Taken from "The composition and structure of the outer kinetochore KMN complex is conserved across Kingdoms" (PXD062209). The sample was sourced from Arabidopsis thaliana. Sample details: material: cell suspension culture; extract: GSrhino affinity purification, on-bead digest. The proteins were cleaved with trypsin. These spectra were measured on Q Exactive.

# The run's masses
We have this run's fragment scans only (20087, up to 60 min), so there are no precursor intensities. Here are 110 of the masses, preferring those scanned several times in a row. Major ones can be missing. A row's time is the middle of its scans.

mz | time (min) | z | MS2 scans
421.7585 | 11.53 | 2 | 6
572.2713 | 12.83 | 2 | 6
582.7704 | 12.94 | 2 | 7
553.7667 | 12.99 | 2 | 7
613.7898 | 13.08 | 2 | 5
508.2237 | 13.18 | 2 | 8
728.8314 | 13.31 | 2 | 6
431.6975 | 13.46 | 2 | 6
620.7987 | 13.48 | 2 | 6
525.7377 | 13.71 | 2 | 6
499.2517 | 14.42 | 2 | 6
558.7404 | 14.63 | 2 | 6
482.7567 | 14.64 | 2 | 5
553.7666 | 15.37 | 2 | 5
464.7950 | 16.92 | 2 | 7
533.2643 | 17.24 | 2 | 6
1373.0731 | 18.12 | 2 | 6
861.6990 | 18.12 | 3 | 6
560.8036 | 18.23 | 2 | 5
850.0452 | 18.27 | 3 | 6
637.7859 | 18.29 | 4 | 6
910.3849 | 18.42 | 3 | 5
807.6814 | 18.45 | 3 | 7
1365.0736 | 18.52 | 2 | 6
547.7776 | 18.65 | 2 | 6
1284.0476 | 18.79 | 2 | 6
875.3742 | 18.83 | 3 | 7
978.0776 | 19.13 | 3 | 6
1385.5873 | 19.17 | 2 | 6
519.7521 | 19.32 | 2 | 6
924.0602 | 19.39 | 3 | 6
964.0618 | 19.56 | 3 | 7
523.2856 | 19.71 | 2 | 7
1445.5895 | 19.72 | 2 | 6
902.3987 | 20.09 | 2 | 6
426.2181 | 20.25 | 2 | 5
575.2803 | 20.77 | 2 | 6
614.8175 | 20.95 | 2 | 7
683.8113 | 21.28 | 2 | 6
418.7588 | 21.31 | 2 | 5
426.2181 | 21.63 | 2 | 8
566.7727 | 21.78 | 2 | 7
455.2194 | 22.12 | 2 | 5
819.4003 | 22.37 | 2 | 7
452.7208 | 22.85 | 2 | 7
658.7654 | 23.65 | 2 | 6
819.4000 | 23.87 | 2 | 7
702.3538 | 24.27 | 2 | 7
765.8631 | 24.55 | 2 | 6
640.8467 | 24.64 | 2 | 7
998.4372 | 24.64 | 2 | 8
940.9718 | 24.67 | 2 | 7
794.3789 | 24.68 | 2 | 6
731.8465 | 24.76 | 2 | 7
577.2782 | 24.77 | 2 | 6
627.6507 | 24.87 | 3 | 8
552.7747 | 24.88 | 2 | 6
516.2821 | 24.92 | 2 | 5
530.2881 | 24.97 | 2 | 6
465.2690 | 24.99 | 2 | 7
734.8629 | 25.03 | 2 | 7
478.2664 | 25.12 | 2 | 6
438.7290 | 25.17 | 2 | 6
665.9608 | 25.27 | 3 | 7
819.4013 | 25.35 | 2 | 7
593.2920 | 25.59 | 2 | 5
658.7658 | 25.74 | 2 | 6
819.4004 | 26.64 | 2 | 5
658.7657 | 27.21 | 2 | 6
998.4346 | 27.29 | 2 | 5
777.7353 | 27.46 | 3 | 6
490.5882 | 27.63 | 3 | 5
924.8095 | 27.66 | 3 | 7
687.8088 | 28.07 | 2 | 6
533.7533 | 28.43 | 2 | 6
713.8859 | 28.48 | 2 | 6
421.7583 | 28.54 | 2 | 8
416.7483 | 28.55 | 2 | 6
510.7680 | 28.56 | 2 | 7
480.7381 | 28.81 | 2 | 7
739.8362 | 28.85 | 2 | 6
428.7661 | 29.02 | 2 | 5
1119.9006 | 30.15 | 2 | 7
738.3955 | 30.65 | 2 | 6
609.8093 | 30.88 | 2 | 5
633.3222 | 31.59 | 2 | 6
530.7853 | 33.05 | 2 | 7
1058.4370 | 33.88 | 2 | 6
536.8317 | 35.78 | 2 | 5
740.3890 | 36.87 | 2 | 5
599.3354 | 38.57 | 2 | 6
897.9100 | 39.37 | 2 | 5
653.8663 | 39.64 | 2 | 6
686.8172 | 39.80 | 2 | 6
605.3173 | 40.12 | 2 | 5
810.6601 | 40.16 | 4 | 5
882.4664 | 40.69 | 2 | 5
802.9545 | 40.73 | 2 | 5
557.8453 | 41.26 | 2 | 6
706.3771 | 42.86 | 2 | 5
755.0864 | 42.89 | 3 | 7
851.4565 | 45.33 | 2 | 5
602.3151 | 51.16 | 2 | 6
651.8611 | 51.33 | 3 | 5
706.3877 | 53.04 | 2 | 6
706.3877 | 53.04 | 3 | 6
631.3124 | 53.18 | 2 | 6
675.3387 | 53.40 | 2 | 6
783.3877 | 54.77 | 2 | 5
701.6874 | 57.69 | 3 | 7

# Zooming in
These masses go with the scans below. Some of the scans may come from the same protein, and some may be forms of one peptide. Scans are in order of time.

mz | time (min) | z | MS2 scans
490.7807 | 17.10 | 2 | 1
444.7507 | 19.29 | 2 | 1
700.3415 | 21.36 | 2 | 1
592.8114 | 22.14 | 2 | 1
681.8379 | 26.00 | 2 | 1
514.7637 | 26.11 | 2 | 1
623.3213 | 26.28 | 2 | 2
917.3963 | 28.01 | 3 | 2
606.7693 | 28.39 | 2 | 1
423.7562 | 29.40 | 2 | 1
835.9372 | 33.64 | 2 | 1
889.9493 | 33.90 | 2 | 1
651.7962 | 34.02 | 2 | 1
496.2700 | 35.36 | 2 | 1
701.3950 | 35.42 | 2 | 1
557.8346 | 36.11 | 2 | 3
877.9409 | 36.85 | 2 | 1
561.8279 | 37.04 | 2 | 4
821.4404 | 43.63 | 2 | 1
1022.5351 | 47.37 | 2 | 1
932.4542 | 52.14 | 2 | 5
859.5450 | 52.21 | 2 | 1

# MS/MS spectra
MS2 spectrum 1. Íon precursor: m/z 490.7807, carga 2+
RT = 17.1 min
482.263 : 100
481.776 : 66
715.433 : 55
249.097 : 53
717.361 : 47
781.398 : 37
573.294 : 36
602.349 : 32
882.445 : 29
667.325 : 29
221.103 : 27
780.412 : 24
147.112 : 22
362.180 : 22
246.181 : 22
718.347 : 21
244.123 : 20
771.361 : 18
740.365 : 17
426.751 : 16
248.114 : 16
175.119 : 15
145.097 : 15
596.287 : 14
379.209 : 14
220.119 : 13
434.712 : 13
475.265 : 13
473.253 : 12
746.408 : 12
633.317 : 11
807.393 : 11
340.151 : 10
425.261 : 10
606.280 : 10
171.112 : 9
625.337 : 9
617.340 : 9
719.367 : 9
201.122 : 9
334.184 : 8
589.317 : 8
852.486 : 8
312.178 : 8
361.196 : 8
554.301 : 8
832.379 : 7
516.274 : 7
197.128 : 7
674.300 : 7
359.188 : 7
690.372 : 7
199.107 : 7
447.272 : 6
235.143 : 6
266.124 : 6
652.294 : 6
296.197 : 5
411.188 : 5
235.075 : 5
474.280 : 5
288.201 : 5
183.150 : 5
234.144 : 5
Interpretation: QHLINEVK (50%); QHLLNEVK (50%)
The sequence fits with Ile and with Leu.
From: T-complex protein 1 subunit zeta 1 (CCT6A, Q9M888) (or a close relative)
Ion assignments, assuming the first: 482.26 p-NH3++ | 481.78 p-H2O++ | 715.43 y6 | 249.10 b2-NH3 | 717.36 b6-H2O | 602.35 y5 | 147.11 y1 | 362.18 b3-NH3 | 246.18 y2 | 718.35 b6-NH3 | 426.75 y7++ | 248.11 b2-H2O | 379.21 b3 | 475.27 b4-NH3 | 852.49 y7 | 361.20 b3-H2O | 359.19 b6-H2O++ | 266.12 b2 | 474.28 b4-H2O
Looks chimeric with: QLDAEIHR [z=2] - 175.12 y1 | 312.18 y2 | 425.26 y3 | 554.30 y4 | 625.34 y5 | 740.37 y6 | 807.39 b7

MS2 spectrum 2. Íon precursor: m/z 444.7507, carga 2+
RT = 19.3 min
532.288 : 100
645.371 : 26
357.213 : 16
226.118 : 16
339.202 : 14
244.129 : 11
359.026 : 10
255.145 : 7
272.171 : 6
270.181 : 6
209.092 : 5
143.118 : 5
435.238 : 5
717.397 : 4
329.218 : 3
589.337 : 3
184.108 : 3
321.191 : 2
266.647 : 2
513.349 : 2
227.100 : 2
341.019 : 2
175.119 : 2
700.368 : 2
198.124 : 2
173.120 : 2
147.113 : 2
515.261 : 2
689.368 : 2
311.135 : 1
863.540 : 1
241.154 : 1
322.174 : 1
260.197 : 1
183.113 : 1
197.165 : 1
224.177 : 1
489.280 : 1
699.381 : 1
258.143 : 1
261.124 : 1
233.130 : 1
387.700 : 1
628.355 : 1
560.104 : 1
Interpretation: DKLPYPR (99%)
From: Nucleolar protein (At1g63810, Q0WVM5)
Ion assignments: 532.29 y4 | 645.37 y5 | 357.21 b3 | 226.12 b2-H2O | 339.20 b3-H2O | 244.13 b2 | 255.15 y2-NH3 | 272.17 y2 | 435.24 y3 | 329.22 a3 | 266.65 y4++ | 227.10 b2-NH3 | 175.12 y1 | 515.26 y4-NH3 | 261.12 internal-PY | 233.13 internal-PY-CO

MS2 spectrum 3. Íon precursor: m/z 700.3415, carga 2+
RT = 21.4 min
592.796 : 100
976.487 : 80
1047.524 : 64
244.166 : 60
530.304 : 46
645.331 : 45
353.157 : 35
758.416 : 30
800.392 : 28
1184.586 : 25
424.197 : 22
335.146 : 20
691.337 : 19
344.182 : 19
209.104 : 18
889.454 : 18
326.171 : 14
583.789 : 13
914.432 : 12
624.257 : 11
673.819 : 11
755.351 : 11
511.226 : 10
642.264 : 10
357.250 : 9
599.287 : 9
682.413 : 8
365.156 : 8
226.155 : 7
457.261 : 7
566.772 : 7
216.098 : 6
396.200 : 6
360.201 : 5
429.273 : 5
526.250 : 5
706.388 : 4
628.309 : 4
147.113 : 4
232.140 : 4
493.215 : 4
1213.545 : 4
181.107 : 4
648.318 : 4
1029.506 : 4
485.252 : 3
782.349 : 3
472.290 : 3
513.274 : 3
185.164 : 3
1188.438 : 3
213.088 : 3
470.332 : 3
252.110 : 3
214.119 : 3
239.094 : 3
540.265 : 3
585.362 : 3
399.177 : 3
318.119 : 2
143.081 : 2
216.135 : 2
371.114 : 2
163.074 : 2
Interpretation: SQHASMIN(deam)GLQGR (99%)
From: Nucleolar protein (At1g63810, Q0WVM5)
Ion assignments: 592.80 y11++ | 976.49 y9 | 1047.52 y10 | 530.30 y5 | 645.33 y6 | 353.16 b3 | 758.42 y7 | 1184.59 y11 | 424.20 b4 | 335.15 b3-H2O | 691.34 p-H2O++ | 209.10 internal-HA | 889.45 y8 | 583.79 y11-H2O++ | 624.26 b6-H2O | 755.35 b7 | 511.23 b5 | 642.26 b6 | 216.10 b2 | 396.20 a4 | 360.20 y3 | 628.31 y6-NH3 | 232.14 y2 | 493.22 b5-H2O | 181.11 internal-HA-CO | 648.32 y12-NH3++ | 1029.51 y10-H2O | 513.27 y5-NH3

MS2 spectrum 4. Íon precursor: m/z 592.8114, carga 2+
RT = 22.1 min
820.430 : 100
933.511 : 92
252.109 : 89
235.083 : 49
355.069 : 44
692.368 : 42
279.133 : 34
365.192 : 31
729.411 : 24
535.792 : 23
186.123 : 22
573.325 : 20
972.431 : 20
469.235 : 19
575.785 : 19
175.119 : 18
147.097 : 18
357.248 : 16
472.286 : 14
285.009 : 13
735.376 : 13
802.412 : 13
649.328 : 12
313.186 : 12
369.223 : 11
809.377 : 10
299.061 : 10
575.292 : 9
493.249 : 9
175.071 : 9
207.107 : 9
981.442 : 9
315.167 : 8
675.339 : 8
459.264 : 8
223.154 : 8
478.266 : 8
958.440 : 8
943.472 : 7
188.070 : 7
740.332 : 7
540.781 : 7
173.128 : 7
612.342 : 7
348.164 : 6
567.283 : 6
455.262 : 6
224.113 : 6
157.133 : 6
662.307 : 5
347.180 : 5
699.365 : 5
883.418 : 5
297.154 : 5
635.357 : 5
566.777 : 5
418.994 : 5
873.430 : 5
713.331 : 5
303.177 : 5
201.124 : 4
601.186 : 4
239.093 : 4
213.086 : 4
Interpretation: NHIQGYPSIR (99%)
From: Protein disulfide-isomerase 5-3 (PDIL5-3, Q9LJU2) (or a close relative)
Ion assignments: 820.43 y7 | 933.51 y8 | 252.11 b2 | 235.08 b2-NH3 | 692.37 y6 | 365.19 b3 | 535.79 y9++ | 175.12 y1 | 472.29 y4 | 802.41 y7-H2O | 493.25 b4 | 675.34 y6-NH3 | 173.13 internal-SI-CO | 348.16 b3-NH3 | 455.26 y4-NH3 | 224.11 a2 | 347.18 b3-H2O | 635.36 y5 | 713.33 b6 | 201.12 internal-SI

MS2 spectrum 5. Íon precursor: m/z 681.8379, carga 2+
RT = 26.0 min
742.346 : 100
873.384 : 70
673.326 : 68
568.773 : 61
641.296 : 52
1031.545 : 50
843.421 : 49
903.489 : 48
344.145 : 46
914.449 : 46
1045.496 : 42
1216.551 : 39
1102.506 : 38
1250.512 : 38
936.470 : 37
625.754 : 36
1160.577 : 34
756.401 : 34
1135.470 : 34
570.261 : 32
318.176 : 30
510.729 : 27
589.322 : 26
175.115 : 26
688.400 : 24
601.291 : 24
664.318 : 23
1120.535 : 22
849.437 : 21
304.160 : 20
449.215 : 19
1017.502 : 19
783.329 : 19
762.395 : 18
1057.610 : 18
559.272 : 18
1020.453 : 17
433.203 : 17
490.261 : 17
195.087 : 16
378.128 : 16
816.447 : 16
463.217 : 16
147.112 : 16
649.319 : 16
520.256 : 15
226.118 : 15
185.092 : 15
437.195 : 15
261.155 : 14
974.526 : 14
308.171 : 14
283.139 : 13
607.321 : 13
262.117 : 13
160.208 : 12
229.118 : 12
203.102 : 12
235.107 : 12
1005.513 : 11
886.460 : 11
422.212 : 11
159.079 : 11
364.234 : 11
Interpretation: RLESDLEAMGNK (99%)
From: Protein DEFECTIVE IN MERISTEM SILENCING 3 (DMS3, Q94A79)
Ion assignments: 673.33 p-NH3++ | 843.42 b7 | 914.45 b8 | 1045.50 b9 | 1216.55 b11 | 1102.51 b10 | 318.18 y3 | 601.29 b5 | 449.22 y4 | 1017.50 a9 | 147.11 y1 | 520.26 y5 | 261.16 y2 | 886.46 a8 | 422.21 b7++
Looks chimeric with: IDDFMTAHEER [z=2] - 229.12 b2 | 304.16 y2 | 344.15 b3 | 433.20 y3 | 570.26 y4 | 641.30 y5 | 742.35 y6 | 873.38 y7 | 1020.45 y8 | 1250.51 y10

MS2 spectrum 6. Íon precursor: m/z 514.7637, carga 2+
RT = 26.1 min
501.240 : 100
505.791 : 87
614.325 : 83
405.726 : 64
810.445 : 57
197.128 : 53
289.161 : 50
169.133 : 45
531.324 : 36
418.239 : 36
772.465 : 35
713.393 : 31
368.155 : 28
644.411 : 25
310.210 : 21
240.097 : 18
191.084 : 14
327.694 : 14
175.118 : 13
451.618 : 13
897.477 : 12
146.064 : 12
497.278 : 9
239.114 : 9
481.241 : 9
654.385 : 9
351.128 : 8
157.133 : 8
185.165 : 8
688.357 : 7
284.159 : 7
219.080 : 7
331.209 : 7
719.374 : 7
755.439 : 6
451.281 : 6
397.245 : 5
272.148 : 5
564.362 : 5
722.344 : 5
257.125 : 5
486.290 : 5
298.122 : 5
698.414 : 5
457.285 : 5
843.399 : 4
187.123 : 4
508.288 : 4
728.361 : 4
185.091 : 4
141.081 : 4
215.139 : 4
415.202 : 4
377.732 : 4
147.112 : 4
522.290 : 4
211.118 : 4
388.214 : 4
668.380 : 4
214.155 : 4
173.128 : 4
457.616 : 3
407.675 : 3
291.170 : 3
Interpretation: MSPVLPDNR (99%)
From: Cell division protein FtsZ homolog 2-1, chloroplastic (FTSZ2-1, O82533)
Ion assignments: 501.24 y4 | 614.33 y5 | 405.73 y7++ | 810.45 y7 | 197.13 internal-PV | 289.16 y2 | 169.13 internal-PV-CO | 713.39 y6 | 310.21 internal-PVL | 191.08 a2 | 175.12 y1 | 897.48 y8 | 284.16 internal-SPV | 219.08 b2 | 397.25 internal-SPVL | 298.12 b3-H2O | 185.09 internal-SP | 415.20 b4 | 522.29 internal-PVLPD

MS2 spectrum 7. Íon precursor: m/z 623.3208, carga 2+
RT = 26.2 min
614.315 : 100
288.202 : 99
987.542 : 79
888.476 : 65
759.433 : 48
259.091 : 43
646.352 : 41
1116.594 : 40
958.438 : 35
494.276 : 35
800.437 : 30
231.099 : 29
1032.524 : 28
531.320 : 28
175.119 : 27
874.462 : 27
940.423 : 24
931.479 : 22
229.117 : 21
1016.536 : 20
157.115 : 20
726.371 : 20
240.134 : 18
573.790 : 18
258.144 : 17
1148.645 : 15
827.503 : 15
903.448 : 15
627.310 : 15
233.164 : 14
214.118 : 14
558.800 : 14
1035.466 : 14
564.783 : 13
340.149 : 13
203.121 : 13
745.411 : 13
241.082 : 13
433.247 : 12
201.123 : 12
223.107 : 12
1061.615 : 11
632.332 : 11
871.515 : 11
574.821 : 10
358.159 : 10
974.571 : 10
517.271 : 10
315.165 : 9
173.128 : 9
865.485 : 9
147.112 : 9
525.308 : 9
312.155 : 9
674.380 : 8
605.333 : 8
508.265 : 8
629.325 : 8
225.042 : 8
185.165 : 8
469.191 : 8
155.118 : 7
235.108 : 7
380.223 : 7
Interpretation: EEVEIDKDLR (99%)
From: Mediator-associated protein 3 (At5g42060, Q9FHX8)
Ion assignments: 614.32 p-H2O++ | 288.20 y2 | 987.54 y8 | 888.48 y7 | 759.43 y6 | 259.09 b2 | 646.35 y5 | 1116.59 y9 | 958.44 b8 | 494.28 y8++ | 231.10 a2 | 531.32 y4 | 175.12 y1 | 940.42 b8-H2O | 229.12 internal-EV | 558.80 y9++ | 340.15 b3-H2O | 241.08 b2-H2O | 201.12 internal-EV-CO | 358.16 b3 | 315.17 y5-NH3++ | 629.33 y5-NH3 | 469.19 b4-H2O | 380.22 y6++

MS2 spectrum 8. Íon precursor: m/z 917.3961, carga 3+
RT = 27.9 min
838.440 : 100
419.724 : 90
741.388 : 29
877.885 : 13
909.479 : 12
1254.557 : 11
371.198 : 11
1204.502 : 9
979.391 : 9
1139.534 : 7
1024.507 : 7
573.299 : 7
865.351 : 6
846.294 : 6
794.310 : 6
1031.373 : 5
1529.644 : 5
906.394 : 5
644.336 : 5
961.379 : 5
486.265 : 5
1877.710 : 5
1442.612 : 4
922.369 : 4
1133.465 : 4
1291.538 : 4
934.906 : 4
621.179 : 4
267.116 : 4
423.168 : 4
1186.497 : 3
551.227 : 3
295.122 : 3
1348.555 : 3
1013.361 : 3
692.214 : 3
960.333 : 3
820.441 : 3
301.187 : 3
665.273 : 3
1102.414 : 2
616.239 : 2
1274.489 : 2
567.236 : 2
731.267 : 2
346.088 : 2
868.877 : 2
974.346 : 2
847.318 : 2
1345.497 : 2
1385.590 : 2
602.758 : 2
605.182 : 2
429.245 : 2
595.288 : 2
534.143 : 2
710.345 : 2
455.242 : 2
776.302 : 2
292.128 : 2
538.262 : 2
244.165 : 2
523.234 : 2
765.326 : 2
Interpretation: not identified

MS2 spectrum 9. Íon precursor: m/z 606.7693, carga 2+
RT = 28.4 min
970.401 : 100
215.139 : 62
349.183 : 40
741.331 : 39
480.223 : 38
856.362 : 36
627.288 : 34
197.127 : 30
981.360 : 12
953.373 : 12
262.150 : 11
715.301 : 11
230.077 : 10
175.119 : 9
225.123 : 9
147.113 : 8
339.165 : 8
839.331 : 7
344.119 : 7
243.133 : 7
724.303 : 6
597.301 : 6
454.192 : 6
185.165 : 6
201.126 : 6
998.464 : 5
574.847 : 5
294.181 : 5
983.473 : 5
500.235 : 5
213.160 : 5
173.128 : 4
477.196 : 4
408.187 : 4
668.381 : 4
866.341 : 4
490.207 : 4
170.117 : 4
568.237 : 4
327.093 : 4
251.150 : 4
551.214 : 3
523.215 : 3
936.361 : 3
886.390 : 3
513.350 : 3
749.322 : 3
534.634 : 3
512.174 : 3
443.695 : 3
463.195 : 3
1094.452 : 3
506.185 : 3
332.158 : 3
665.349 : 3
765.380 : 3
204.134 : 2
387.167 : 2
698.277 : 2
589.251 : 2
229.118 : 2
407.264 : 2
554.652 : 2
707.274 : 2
Interpretation: EINDNFMSSR (99%)
From: Nucleolar protein (At1g63810, Q0WVM5)
Ion assignments: 970.40 y8 | 215.14 a2 | 349.18 y3 | 741.33 y6 | 480.22 y4 | 856.36 y7 | 627.29 y5 | 953.37 y8-NH3 | 262.15 y2 | 715.30 b6-H2O | 230.08 internal-ND | 175.12 y1 | 225.12 b2-H2O | 339.17 b3-H2O | 839.33 y7-NH3 | 344.12 internal-NDN | 243.13 b2 | 724.30 y6-NH3 | 454.19 b4-H2O | 477.20 y8-NH3++ | 568.24 b5-H2O | 463.20 y4-NH3 | 332.16 y3-NH3

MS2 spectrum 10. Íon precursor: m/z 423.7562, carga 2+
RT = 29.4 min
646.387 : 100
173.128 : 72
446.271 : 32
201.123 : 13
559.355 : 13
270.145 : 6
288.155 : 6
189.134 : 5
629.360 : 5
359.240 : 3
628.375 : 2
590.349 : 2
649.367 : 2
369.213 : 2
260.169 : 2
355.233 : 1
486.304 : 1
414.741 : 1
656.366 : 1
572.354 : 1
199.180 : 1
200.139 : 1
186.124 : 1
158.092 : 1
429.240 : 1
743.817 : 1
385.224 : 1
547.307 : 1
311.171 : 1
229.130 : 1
Interpretation: SSLISLAR (80%)
Ion assignments: 446.27 y4 | 559.36 y5 | 270.15 b3-H2O | 288.16 b3 | 359.24 y3 | 158.09 y1-NH3 | 429.24 y4-NH3 | 229.13 y2-NH3

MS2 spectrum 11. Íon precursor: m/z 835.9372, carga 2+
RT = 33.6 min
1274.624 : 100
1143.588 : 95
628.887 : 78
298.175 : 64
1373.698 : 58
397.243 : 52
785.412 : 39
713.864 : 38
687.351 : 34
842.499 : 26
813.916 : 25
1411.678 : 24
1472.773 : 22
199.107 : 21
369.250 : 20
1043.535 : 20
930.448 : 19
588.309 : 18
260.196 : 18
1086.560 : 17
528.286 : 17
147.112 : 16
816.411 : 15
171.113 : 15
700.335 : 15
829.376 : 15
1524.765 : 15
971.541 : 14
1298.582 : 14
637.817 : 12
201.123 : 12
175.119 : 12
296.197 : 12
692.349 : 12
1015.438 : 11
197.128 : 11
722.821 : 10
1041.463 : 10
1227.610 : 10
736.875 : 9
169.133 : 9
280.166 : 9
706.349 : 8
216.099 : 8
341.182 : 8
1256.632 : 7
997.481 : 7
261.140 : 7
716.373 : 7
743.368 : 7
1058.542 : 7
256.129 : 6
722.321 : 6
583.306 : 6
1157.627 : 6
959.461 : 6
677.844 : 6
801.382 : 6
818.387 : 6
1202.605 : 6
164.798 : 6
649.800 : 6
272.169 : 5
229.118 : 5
Interpretation: TPVVMGDEPDKEILK (99%)
From: T-complex protein 1 subunit zeta 1 (CCT6A, Q9M888)
Ion assignments: 1274.62 y11 | 1143.59 y10 | 298.18 b3 | 1373.70 y12 | 397.24 b4 | 785.41 y14++ | 687.35 y12++ | 842.50 y7 | 1411.68 b13 | 1472.77 y13 | 199.11 b2 | 369.25 a4 | 260.20 y2 | 1086.56 y9 | 528.29 b5 | 147.11 y1 | 171.11 a2 | 700.34 b7 | 829.38 b8 | 1524.77 b14 | 971.54 y8 | 1298.58 b12 | 637.82 y11++ | 296.20 internal-PVV | 197.13 internal-PV | 1041.46 b10 | 736.88 y13++ | 169.13 internal-PV-CO | 280.17 b3-H2O | 706.35 b13++ | 341.18 internal-PDK | 1256.63 y11-H2O | 583.31 internal-PDKEI | 801.38 a8 | 649.80 b12++

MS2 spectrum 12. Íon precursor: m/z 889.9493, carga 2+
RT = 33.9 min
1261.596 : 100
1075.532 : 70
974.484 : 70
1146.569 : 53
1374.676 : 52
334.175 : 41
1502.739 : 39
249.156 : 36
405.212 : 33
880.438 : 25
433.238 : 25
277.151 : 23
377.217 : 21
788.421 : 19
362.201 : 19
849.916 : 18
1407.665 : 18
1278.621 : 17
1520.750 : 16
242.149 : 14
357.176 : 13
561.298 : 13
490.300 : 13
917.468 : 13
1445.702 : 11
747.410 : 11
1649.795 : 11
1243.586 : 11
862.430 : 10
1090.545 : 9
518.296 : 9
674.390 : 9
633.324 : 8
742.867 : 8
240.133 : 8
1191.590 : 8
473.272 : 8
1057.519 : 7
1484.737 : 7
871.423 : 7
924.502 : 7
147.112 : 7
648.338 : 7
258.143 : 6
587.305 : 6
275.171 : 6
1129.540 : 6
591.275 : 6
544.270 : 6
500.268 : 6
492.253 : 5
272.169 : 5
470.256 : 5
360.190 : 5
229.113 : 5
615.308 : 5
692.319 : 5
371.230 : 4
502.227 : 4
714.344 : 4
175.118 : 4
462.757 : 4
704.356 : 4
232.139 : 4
Interpretation: YLGALDATGENLQASQK (99%)
From: SEC-C motif protein (At3g04950, Q681W7)
Ion assignments: 1261.60 y12 | 1075.53 y10 | 974.48 y9 | 1146.57 y11 | 1374.68 y13 | 334.18 b3 | 1502.74 y15 | 249.16 a2 | 405.21 b4 | 433.24 y4 | 277.15 b2 | 377.22 a4 | 788.42 y7 | 362.20 y3 | 242.15 internal-LQ | 357.18 internal-ENL | 561.30 y5 | 490.30 a5 | 917.47 y8 | 1445.70 y14 | 1243.59 y12-H2O | 862.43 b9 | 518.30 b5 | 633.32 b6 | 742.87 y15-H2O++ | 1057.52 y10-H2O | 1484.74 y15-H2O | 147.11 y1 | 258.14 y2-NH3 | 275.17 y2 | 1129.54 y11-NH3 | 544.27 y5-NH3 | 615.31 b6-H2O | 704.36 b7
Looks chimeric with: KEIESTIDDVGVGYPR [z=2] - 175.12 y1 | 272.17 y2 | 492.25 y4 | 500.27 b4 | 587.31 b5 | 747.41 y7 | 1090.55 y10 | 1191.59 y11 | 1278.62 y12 | 1407.67 y13 | 1520.75 y14 | 1649.80 y15

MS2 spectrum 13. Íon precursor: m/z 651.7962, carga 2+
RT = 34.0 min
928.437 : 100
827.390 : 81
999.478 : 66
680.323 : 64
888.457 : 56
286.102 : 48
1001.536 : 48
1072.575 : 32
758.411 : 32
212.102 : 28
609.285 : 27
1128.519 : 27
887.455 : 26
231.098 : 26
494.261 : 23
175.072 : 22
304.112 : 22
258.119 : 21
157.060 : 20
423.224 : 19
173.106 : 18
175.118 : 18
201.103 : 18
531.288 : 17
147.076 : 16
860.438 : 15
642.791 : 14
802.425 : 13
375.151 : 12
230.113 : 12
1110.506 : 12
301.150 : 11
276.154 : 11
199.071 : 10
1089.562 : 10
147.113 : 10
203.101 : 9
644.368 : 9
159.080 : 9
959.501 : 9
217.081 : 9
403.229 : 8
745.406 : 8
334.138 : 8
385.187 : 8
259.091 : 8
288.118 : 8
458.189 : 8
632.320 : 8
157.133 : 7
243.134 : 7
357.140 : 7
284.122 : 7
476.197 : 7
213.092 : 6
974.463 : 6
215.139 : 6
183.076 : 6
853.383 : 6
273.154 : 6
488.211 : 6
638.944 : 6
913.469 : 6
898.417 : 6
Interpretation: SSEATFADAFEK (99%)
From: SEC-C motif protein (At3g04950, Q681W7)
Ion assignments: 928.44 y8 | 827.39 y7 | 999.48 y9 | 680.32 y6 | 286.10 b3-H2O | 609.29 y5 | 1128.52 y10 | 494.26 y4 | 175.07 b2 | 304.11 b3 | 157.06 b2-H2O | 423.22 y3 | 147.08 a2 | 642.79 p-H2O++ | 375.15 b4 | 1110.51 y10-H2O | 276.15 y2 | 199.07 internal-SE-H2O | 147.11 y1 | 217.08 internal-SE | 334.14 internal-FAD | 288.12 internal-SEA | 458.19 b5-H2O | 357.14 b4-H2O | 476.20 b5
Looks chimeric with: ASAALENLQLDR [z=2] - 175.12 y1 | 230.11 b3 | 301.15 b4 | 403.23 y3 | 531.29 y4 | 644.37 y5 | 758.41 y6 | 887.46 y7

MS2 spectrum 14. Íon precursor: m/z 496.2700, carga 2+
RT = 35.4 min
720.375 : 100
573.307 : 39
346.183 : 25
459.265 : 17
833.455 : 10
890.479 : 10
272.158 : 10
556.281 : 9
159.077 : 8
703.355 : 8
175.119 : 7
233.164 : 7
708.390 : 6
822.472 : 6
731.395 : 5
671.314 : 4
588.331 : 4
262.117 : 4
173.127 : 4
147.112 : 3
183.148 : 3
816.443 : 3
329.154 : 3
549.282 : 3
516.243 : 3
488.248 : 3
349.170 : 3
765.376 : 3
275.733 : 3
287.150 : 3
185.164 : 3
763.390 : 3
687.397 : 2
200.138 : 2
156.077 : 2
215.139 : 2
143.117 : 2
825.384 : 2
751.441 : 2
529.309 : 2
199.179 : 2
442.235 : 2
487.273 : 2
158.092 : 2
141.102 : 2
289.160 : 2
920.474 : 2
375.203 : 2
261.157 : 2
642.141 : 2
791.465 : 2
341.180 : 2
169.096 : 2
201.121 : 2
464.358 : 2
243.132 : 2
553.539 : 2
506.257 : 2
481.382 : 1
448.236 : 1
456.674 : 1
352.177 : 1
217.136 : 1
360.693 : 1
Interpretation: TGIFNLGNR (99%)
From: Protein DEFECTIVE IN MERISTEM SILENCING 3 (DMS3, Q94A79)
Ion assignments: 720.38 y6 | 573.31 y5 | 346.18 y3 | 459.27 y4 | 833.46 y7 | 890.48 y8 | 272.16 b3 | 556.28 y5-NH3 | 159.08 b2 | 703.36 y6-NH3 | 175.12 y1 | 233.16 internal-IF-CO | 262.12 internal-FN | 816.44 y7-NH3 | 329.15 y3-NH3 | 516.24 b5-NH3 | 442.24 y4-NH3 | 158.09 y1-NH3 | 289.16 y2 | 375.20 internal-IFN | 261.16 internal-IF | 352.18 y6-NH3++ | 360.69 y6++

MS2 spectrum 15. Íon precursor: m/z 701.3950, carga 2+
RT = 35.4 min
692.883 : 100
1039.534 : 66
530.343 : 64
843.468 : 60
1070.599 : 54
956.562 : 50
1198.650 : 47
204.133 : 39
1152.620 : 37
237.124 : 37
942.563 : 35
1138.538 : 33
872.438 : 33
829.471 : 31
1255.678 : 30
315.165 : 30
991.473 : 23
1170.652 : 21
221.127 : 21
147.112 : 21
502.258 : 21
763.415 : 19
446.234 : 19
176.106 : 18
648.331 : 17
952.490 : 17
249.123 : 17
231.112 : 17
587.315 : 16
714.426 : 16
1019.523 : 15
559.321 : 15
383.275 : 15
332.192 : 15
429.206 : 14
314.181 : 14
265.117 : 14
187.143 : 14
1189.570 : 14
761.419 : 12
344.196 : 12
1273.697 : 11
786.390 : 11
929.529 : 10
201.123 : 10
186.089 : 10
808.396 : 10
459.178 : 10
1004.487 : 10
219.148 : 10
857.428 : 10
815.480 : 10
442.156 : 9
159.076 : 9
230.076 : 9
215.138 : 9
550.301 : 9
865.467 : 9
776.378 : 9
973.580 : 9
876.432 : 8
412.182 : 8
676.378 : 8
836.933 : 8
Interpretation: RLLFPSELNQGK (99%)
From: Nucleolar protein (At1g63810, Q0WVM5)
Ion assignments: 692.88 p-NH3++ | 530.34 b4 | 843.47 b7 | 1070.60 b9 | 956.56 b8 | 1198.65 b10 | 204.13 y2 | 872.44 y8 | 1255.68 b11 | 315.17 y3-NH3 | 1170.65 a10 | 147.11 y1 | 446.23 y4 | 714.43 b6 | 559.32 y5 | 383.28 b3 | 332.19 y3 | 429.21 y4-NH3 | 314.18 y3-H2O | 815.48 a7

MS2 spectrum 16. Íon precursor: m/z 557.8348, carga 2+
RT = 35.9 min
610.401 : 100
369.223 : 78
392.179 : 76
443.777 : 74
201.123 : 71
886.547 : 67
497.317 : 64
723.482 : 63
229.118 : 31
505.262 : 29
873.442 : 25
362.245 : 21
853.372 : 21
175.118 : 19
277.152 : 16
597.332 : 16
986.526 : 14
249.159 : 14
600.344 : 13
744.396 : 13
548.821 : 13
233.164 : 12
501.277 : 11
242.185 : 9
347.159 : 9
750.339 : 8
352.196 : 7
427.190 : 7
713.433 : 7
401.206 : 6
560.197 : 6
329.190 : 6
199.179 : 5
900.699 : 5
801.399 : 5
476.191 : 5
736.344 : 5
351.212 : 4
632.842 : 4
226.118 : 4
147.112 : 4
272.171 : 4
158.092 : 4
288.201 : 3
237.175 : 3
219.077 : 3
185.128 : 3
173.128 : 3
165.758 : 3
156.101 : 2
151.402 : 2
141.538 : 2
Interpretation: DIYLLKPPR (99%)
From: Nucleolar protein (At1g63810, Q0WVM5)
Ion assignments: 610.40 y5 | 369.22 y3 | 392.18 b3 | 443.78 y7++ | 201.12 a2 | 886.55 y7 | 497.32 y4 | 723.48 y6 | 229.12 b2 | 505.26 b4 | 362.25 y6++ | 175.12 y1 | 277.15 internal-IY | 249.16 y4++ | 548.82 p-H2O++ | 242.19 internal-LK | 352.20 y3-NH3 | 351.21 y3-H2O | 272.17 y2 | 158.09 y1-NH3

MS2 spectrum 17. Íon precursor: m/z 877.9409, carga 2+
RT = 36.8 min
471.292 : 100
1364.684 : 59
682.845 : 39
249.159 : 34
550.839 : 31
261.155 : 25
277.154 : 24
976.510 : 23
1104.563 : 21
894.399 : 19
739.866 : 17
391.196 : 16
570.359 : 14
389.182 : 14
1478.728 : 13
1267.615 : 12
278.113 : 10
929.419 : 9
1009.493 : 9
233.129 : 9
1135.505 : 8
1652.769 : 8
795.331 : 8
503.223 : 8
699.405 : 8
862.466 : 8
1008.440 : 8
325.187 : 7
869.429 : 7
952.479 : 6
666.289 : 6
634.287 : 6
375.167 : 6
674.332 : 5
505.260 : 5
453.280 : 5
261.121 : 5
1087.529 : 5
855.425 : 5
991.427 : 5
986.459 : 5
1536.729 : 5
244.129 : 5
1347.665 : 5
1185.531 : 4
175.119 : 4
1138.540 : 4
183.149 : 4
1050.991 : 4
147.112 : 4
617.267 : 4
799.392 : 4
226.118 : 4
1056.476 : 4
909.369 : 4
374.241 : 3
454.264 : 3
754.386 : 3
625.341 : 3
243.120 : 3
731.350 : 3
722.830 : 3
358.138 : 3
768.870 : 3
Interpretation: LYNPYQNYEVPINK (99%)
From: Mitochondrial import inner membrane translocase subunit TIM23-2 (TIM23-2, Q38820)
Ion assignments: 471.29 y4 | 1364.68 y11 | 682.85 y11++ | 249.16 a2 | 261.16 y2 | 277.15 b2 | 976.51 y8 | 1104.56 y9 | 739.87 y12++ | 391.20 b3 | 570.36 y5 | 389.18 internal-PYQ | 1478.73 y12 | 278.11 internal-YN | 233.13 internal-PY-CO | 795.33 internal-PYQNYE | 503.22 internal-NPYQ | 699.41 y6 | 862.47 y7 | 325.19 internal-PIN | 869.43 p-NH3++ | 666.29 internal-PYQNY | 634.29 b5-NH3 | 375.17 internal-YNP | 674.33 y11-NH3++ | 453.28 y4-H2O | 261.12 internal-PY | 1087.53 y9-NH3 | 244.13 y2-NH3 | 1347.67 y11-NH3 | 1185.53 b9 | 147.11 y1 | 1056.48 b8 | 374.24 y3 | 454.26 y4-NH3 | 731.35 y12-NH3++

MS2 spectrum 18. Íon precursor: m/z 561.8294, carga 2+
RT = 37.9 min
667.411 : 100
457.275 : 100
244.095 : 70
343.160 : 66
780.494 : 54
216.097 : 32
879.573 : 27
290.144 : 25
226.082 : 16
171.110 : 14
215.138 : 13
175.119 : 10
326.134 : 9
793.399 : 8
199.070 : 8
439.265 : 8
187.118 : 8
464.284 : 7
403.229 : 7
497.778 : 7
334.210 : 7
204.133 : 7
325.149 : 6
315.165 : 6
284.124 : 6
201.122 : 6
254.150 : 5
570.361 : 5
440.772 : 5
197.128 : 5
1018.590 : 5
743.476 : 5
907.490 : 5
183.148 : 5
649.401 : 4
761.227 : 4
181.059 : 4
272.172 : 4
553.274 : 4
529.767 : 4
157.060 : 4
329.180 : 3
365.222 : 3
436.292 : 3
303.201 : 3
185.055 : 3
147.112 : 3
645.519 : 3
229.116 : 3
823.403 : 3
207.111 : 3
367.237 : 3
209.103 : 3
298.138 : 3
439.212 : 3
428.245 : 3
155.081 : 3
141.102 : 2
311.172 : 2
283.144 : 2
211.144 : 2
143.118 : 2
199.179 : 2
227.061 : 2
Interpretation: NEVLPLPGVGK (99%)
From: Pescadillo homolog (PES, Q9LYK7)
Ion assignments: 667.41 y7 | 457.28 y5 | 244.10 b2 | 343.16 b3 | 780.49 y8 | 216.10 a2 | 226.08 b2-H2O | 326.13 b3-NH3 | 464.28 internal-PLPGV | 334.21 y7++ | 204.13 y2 | 325.15 b3-H2O | 315.17 a3 | 201.12 internal-EV-CO | 254.15 internal-PGV | 570.36 y6 | 183.15 internal-LP-CO | 303.20 y3 | 147.11 y1 | 229.12 internal-EV | 439.21 b4-NH3 | 155.08 internal-PG | 311.17 internal-PGVG | 211.14 internal-LP

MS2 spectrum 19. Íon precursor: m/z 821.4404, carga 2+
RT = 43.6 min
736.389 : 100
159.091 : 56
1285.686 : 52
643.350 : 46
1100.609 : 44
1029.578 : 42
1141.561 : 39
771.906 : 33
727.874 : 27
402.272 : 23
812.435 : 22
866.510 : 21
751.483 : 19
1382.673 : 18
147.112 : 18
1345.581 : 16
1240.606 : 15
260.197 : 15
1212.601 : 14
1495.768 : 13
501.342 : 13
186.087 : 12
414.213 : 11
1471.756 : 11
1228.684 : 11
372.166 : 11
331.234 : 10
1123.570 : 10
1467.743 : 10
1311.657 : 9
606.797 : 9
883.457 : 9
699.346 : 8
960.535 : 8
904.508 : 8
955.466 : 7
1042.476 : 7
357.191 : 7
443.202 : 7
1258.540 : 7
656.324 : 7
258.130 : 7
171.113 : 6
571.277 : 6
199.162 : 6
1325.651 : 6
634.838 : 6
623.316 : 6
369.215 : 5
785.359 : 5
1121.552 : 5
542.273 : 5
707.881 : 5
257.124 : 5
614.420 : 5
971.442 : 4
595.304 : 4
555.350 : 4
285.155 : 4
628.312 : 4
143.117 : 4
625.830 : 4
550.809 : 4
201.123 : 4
Interpretation: VAWGQAYDHLVAAIK (99%)
From: Anaerobic nitrite reductase AHB1 (AHB1, O24520)
Ion assignments: 736.39 y13++ | 159.09 imm W | 1285.69 y12 | 643.35 y12++ | 1100.61 y10 | 1029.58 y9 | 1141.56 b10 | 771.91 y14++ | 727.87 y13-NH3++ | 402.27 y4 | 812.44 p-H2O++ | 866.51 y8 | 751.48 y7 | 1382.67 b13 | 147.11 y1 | 1240.61 b11 | 260.20 y2 | 1495.77 b14 | 501.34 y5 | 186.09 internal-GQ | 414.21 b4 | 1471.76 y13 | 1228.68 y11 | 372.17 internal-WGQ | 331.23 y3 | 1311.66 b12 | 357.19 b3 | 443.20 internal-AWGQ | 656.32 b12++ | 171.11 b2 | 571.28 b10++ | 634.84 y12-NH3++ | 542.27 b5 | 257.12 internal-GQA | 614.42 y6 | 595.30 b6-H2O | 143.12 a2 | 550.81 y10++

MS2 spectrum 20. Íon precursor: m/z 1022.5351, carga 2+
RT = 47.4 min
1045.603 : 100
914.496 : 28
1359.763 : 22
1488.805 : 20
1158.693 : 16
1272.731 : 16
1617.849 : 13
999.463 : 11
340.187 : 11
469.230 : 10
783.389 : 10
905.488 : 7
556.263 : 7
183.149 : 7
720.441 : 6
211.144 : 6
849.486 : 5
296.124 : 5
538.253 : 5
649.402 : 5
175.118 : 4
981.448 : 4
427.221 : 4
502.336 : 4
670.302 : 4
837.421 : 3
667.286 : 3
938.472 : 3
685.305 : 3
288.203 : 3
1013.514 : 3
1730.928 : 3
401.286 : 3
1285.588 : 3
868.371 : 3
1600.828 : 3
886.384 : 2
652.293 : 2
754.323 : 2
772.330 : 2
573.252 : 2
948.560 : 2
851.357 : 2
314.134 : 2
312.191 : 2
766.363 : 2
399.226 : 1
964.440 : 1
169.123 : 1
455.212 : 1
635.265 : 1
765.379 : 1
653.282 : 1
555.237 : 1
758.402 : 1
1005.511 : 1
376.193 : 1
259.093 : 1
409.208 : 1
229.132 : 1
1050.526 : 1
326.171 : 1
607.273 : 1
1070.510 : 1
Interpretation: DTPLEESNLPVEAFTLLR (99%)
From: SEC-C motif protein (At3g04950, Q681W7)
Ion assignments: 1045.60 y9 | 914.50 y16++ | 1359.76 y12 | 1488.81 y13 | 1158.69 y10 | 1272.73 y11 | 1617.85 y14 | 999.46 b9 | 340.19 internal-PLE | 469.23 internal-PLEE | 905.49 y16-H2O++ | 556.26 b5 | 183.15 internal-PL-CO | 720.44 y6 | 211.14 internal-PL | 849.49 y7 | 296.12 b3-H2O | 538.25 b5-H2O | 649.40 y5 | 175.12 y1 | 981.45 b9-H2O | 427.22 b4 | 502.34 y4 | 670.30 internal-PLEESN | 667.29 b6-H2O | 685.31 b6 | 288.20 y2 | 1730.93 y15 | 401.29 y3 | 868.37 b8-H2O | 1600.83 y14-NH3 | 886.38 b8 | 754.32 b7-H2O | 772.33 b7 | 948.56 y8 | 314.13 b3 | 312.19 internal-TPL | 399.23 a4 | 259.09 internal-EE | 409.21 b4-H2O | 326.17 internal-PVE

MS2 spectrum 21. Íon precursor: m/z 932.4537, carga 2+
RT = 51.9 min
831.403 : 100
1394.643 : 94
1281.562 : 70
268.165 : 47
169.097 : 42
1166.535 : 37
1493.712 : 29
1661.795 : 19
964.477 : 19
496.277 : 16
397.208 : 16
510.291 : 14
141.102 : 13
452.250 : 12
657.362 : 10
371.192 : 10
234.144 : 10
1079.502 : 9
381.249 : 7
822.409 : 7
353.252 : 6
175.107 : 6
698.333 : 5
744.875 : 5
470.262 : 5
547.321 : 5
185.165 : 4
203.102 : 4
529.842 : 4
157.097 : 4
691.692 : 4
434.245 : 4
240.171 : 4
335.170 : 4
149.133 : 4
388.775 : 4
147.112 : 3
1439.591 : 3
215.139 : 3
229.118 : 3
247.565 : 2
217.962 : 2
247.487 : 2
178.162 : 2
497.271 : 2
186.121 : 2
Interpretation: unidentified

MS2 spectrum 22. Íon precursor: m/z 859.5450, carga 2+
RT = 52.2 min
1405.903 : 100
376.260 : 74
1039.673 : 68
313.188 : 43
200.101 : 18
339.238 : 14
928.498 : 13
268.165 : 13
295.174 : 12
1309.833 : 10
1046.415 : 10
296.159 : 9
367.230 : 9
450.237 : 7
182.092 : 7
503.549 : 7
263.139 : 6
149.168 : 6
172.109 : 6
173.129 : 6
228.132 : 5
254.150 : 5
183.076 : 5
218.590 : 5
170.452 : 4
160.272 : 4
Interpretation: QALPGLVPLLLETLLK (60%)
From: Importin subunit beta-1 (KPNB1, Q9FJD4), if the peptide is right
Ion assignments: 1405.90 y13 | 1039.67 y9 | 313.19 b3 | 200.10 b2 | 268.17 internal-LPG | 295.17 b3-H2O | 296.16 b3-NH3 | 450.24 b5-NH3 | 182.09 b2-H2O | 172.11 a2 | 183.08 b2-NH3

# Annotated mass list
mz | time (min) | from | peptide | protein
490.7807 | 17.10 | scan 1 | QHLINEVK (I or L uncertain) | CCT6A (or a close relative)
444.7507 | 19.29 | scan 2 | DKLPYPR | Nucleolar protein (Q0WVM5)
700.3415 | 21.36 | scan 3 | SQHASMIN(deam)GLQGR | Nucleolar protein (Q0WVM5)
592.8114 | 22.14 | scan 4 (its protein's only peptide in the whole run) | NHIQGYPSIR | PDIL5-3 (or a close relative) (rests on one peptide)
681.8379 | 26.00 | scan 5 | RLESDLEAMGNK | DMS3
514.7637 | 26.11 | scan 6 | MSPVLPDNR | FTSZ2-1
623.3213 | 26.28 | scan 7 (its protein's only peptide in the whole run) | EEVEIDKDLR | At5g42060 (rests on one peptide)
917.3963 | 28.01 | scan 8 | not assigned | -
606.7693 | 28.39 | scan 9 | EINDNFMSSR | Nucleolar protein (Q0WVM5)
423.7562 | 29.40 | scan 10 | SSLISLAR (uncertain) | -
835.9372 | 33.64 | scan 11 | TPVVMGDEPDKEILK | CCT6A
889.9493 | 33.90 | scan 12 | YLGALDATGENLQASQK | SEC-C motif protein (Q681W7)
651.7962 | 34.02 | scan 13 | SSEATFADAFEK | SEC-C motif protein (Q681W7)
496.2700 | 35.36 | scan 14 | TGIFNLGNR | DMS3
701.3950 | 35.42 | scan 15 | RLLFPSELNQGK | Nucleolar protein (Q0WVM5)
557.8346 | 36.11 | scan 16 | DIYLLKPPR | Nucleolar protein (Q0WVM5)
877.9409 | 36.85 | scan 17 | LYNPYQNYEVPINK | TIM23-2
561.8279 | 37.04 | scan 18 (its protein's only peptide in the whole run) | NEVLPLPGVGK | PES (rests on one peptide)
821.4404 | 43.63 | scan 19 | VAWGQAYDHLVAAIK | AHB1
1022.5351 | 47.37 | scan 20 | DTPLEESNLPVEAFTLLR | SEC-C motif protein (Q681W7)
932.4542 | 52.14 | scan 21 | not assigned | -
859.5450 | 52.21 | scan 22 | QALPGLVPLLLETLLK (uncertain) | KPNB1, if the peptide is right

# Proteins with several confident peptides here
- Scans 1 and 11: 2 peptides of T-complex protein 1 subunit zeta 1 (CCT6A, Q9M888). These scans cover residues 138-152 and 423-430 of its 535 residues. 1 of the peptides could also come from a close relative.
- Scans 2, 3, 9, 15 and 16: 5 peptides of Nucleolar protein (At1g63810, Q0WVM5). These scans cover residues 727-739, 824-833, 918-936 and 1043-1051 of its 1053 residues.
- Scans 5 and 14: 2 peptides of Protein DEFECTIVE IN MERISTEM SILENCING 3 (DMS3, Q94A79). These scans cover residues 55-66 and 333-341 of its 420 residues.
- Scans 12, 13 and 20: 3 peptides of SEC-C motif protein (At3g04950, Q681W7). These scans cover residues 67-84, 106-117 and 124-140 of its 231 residues.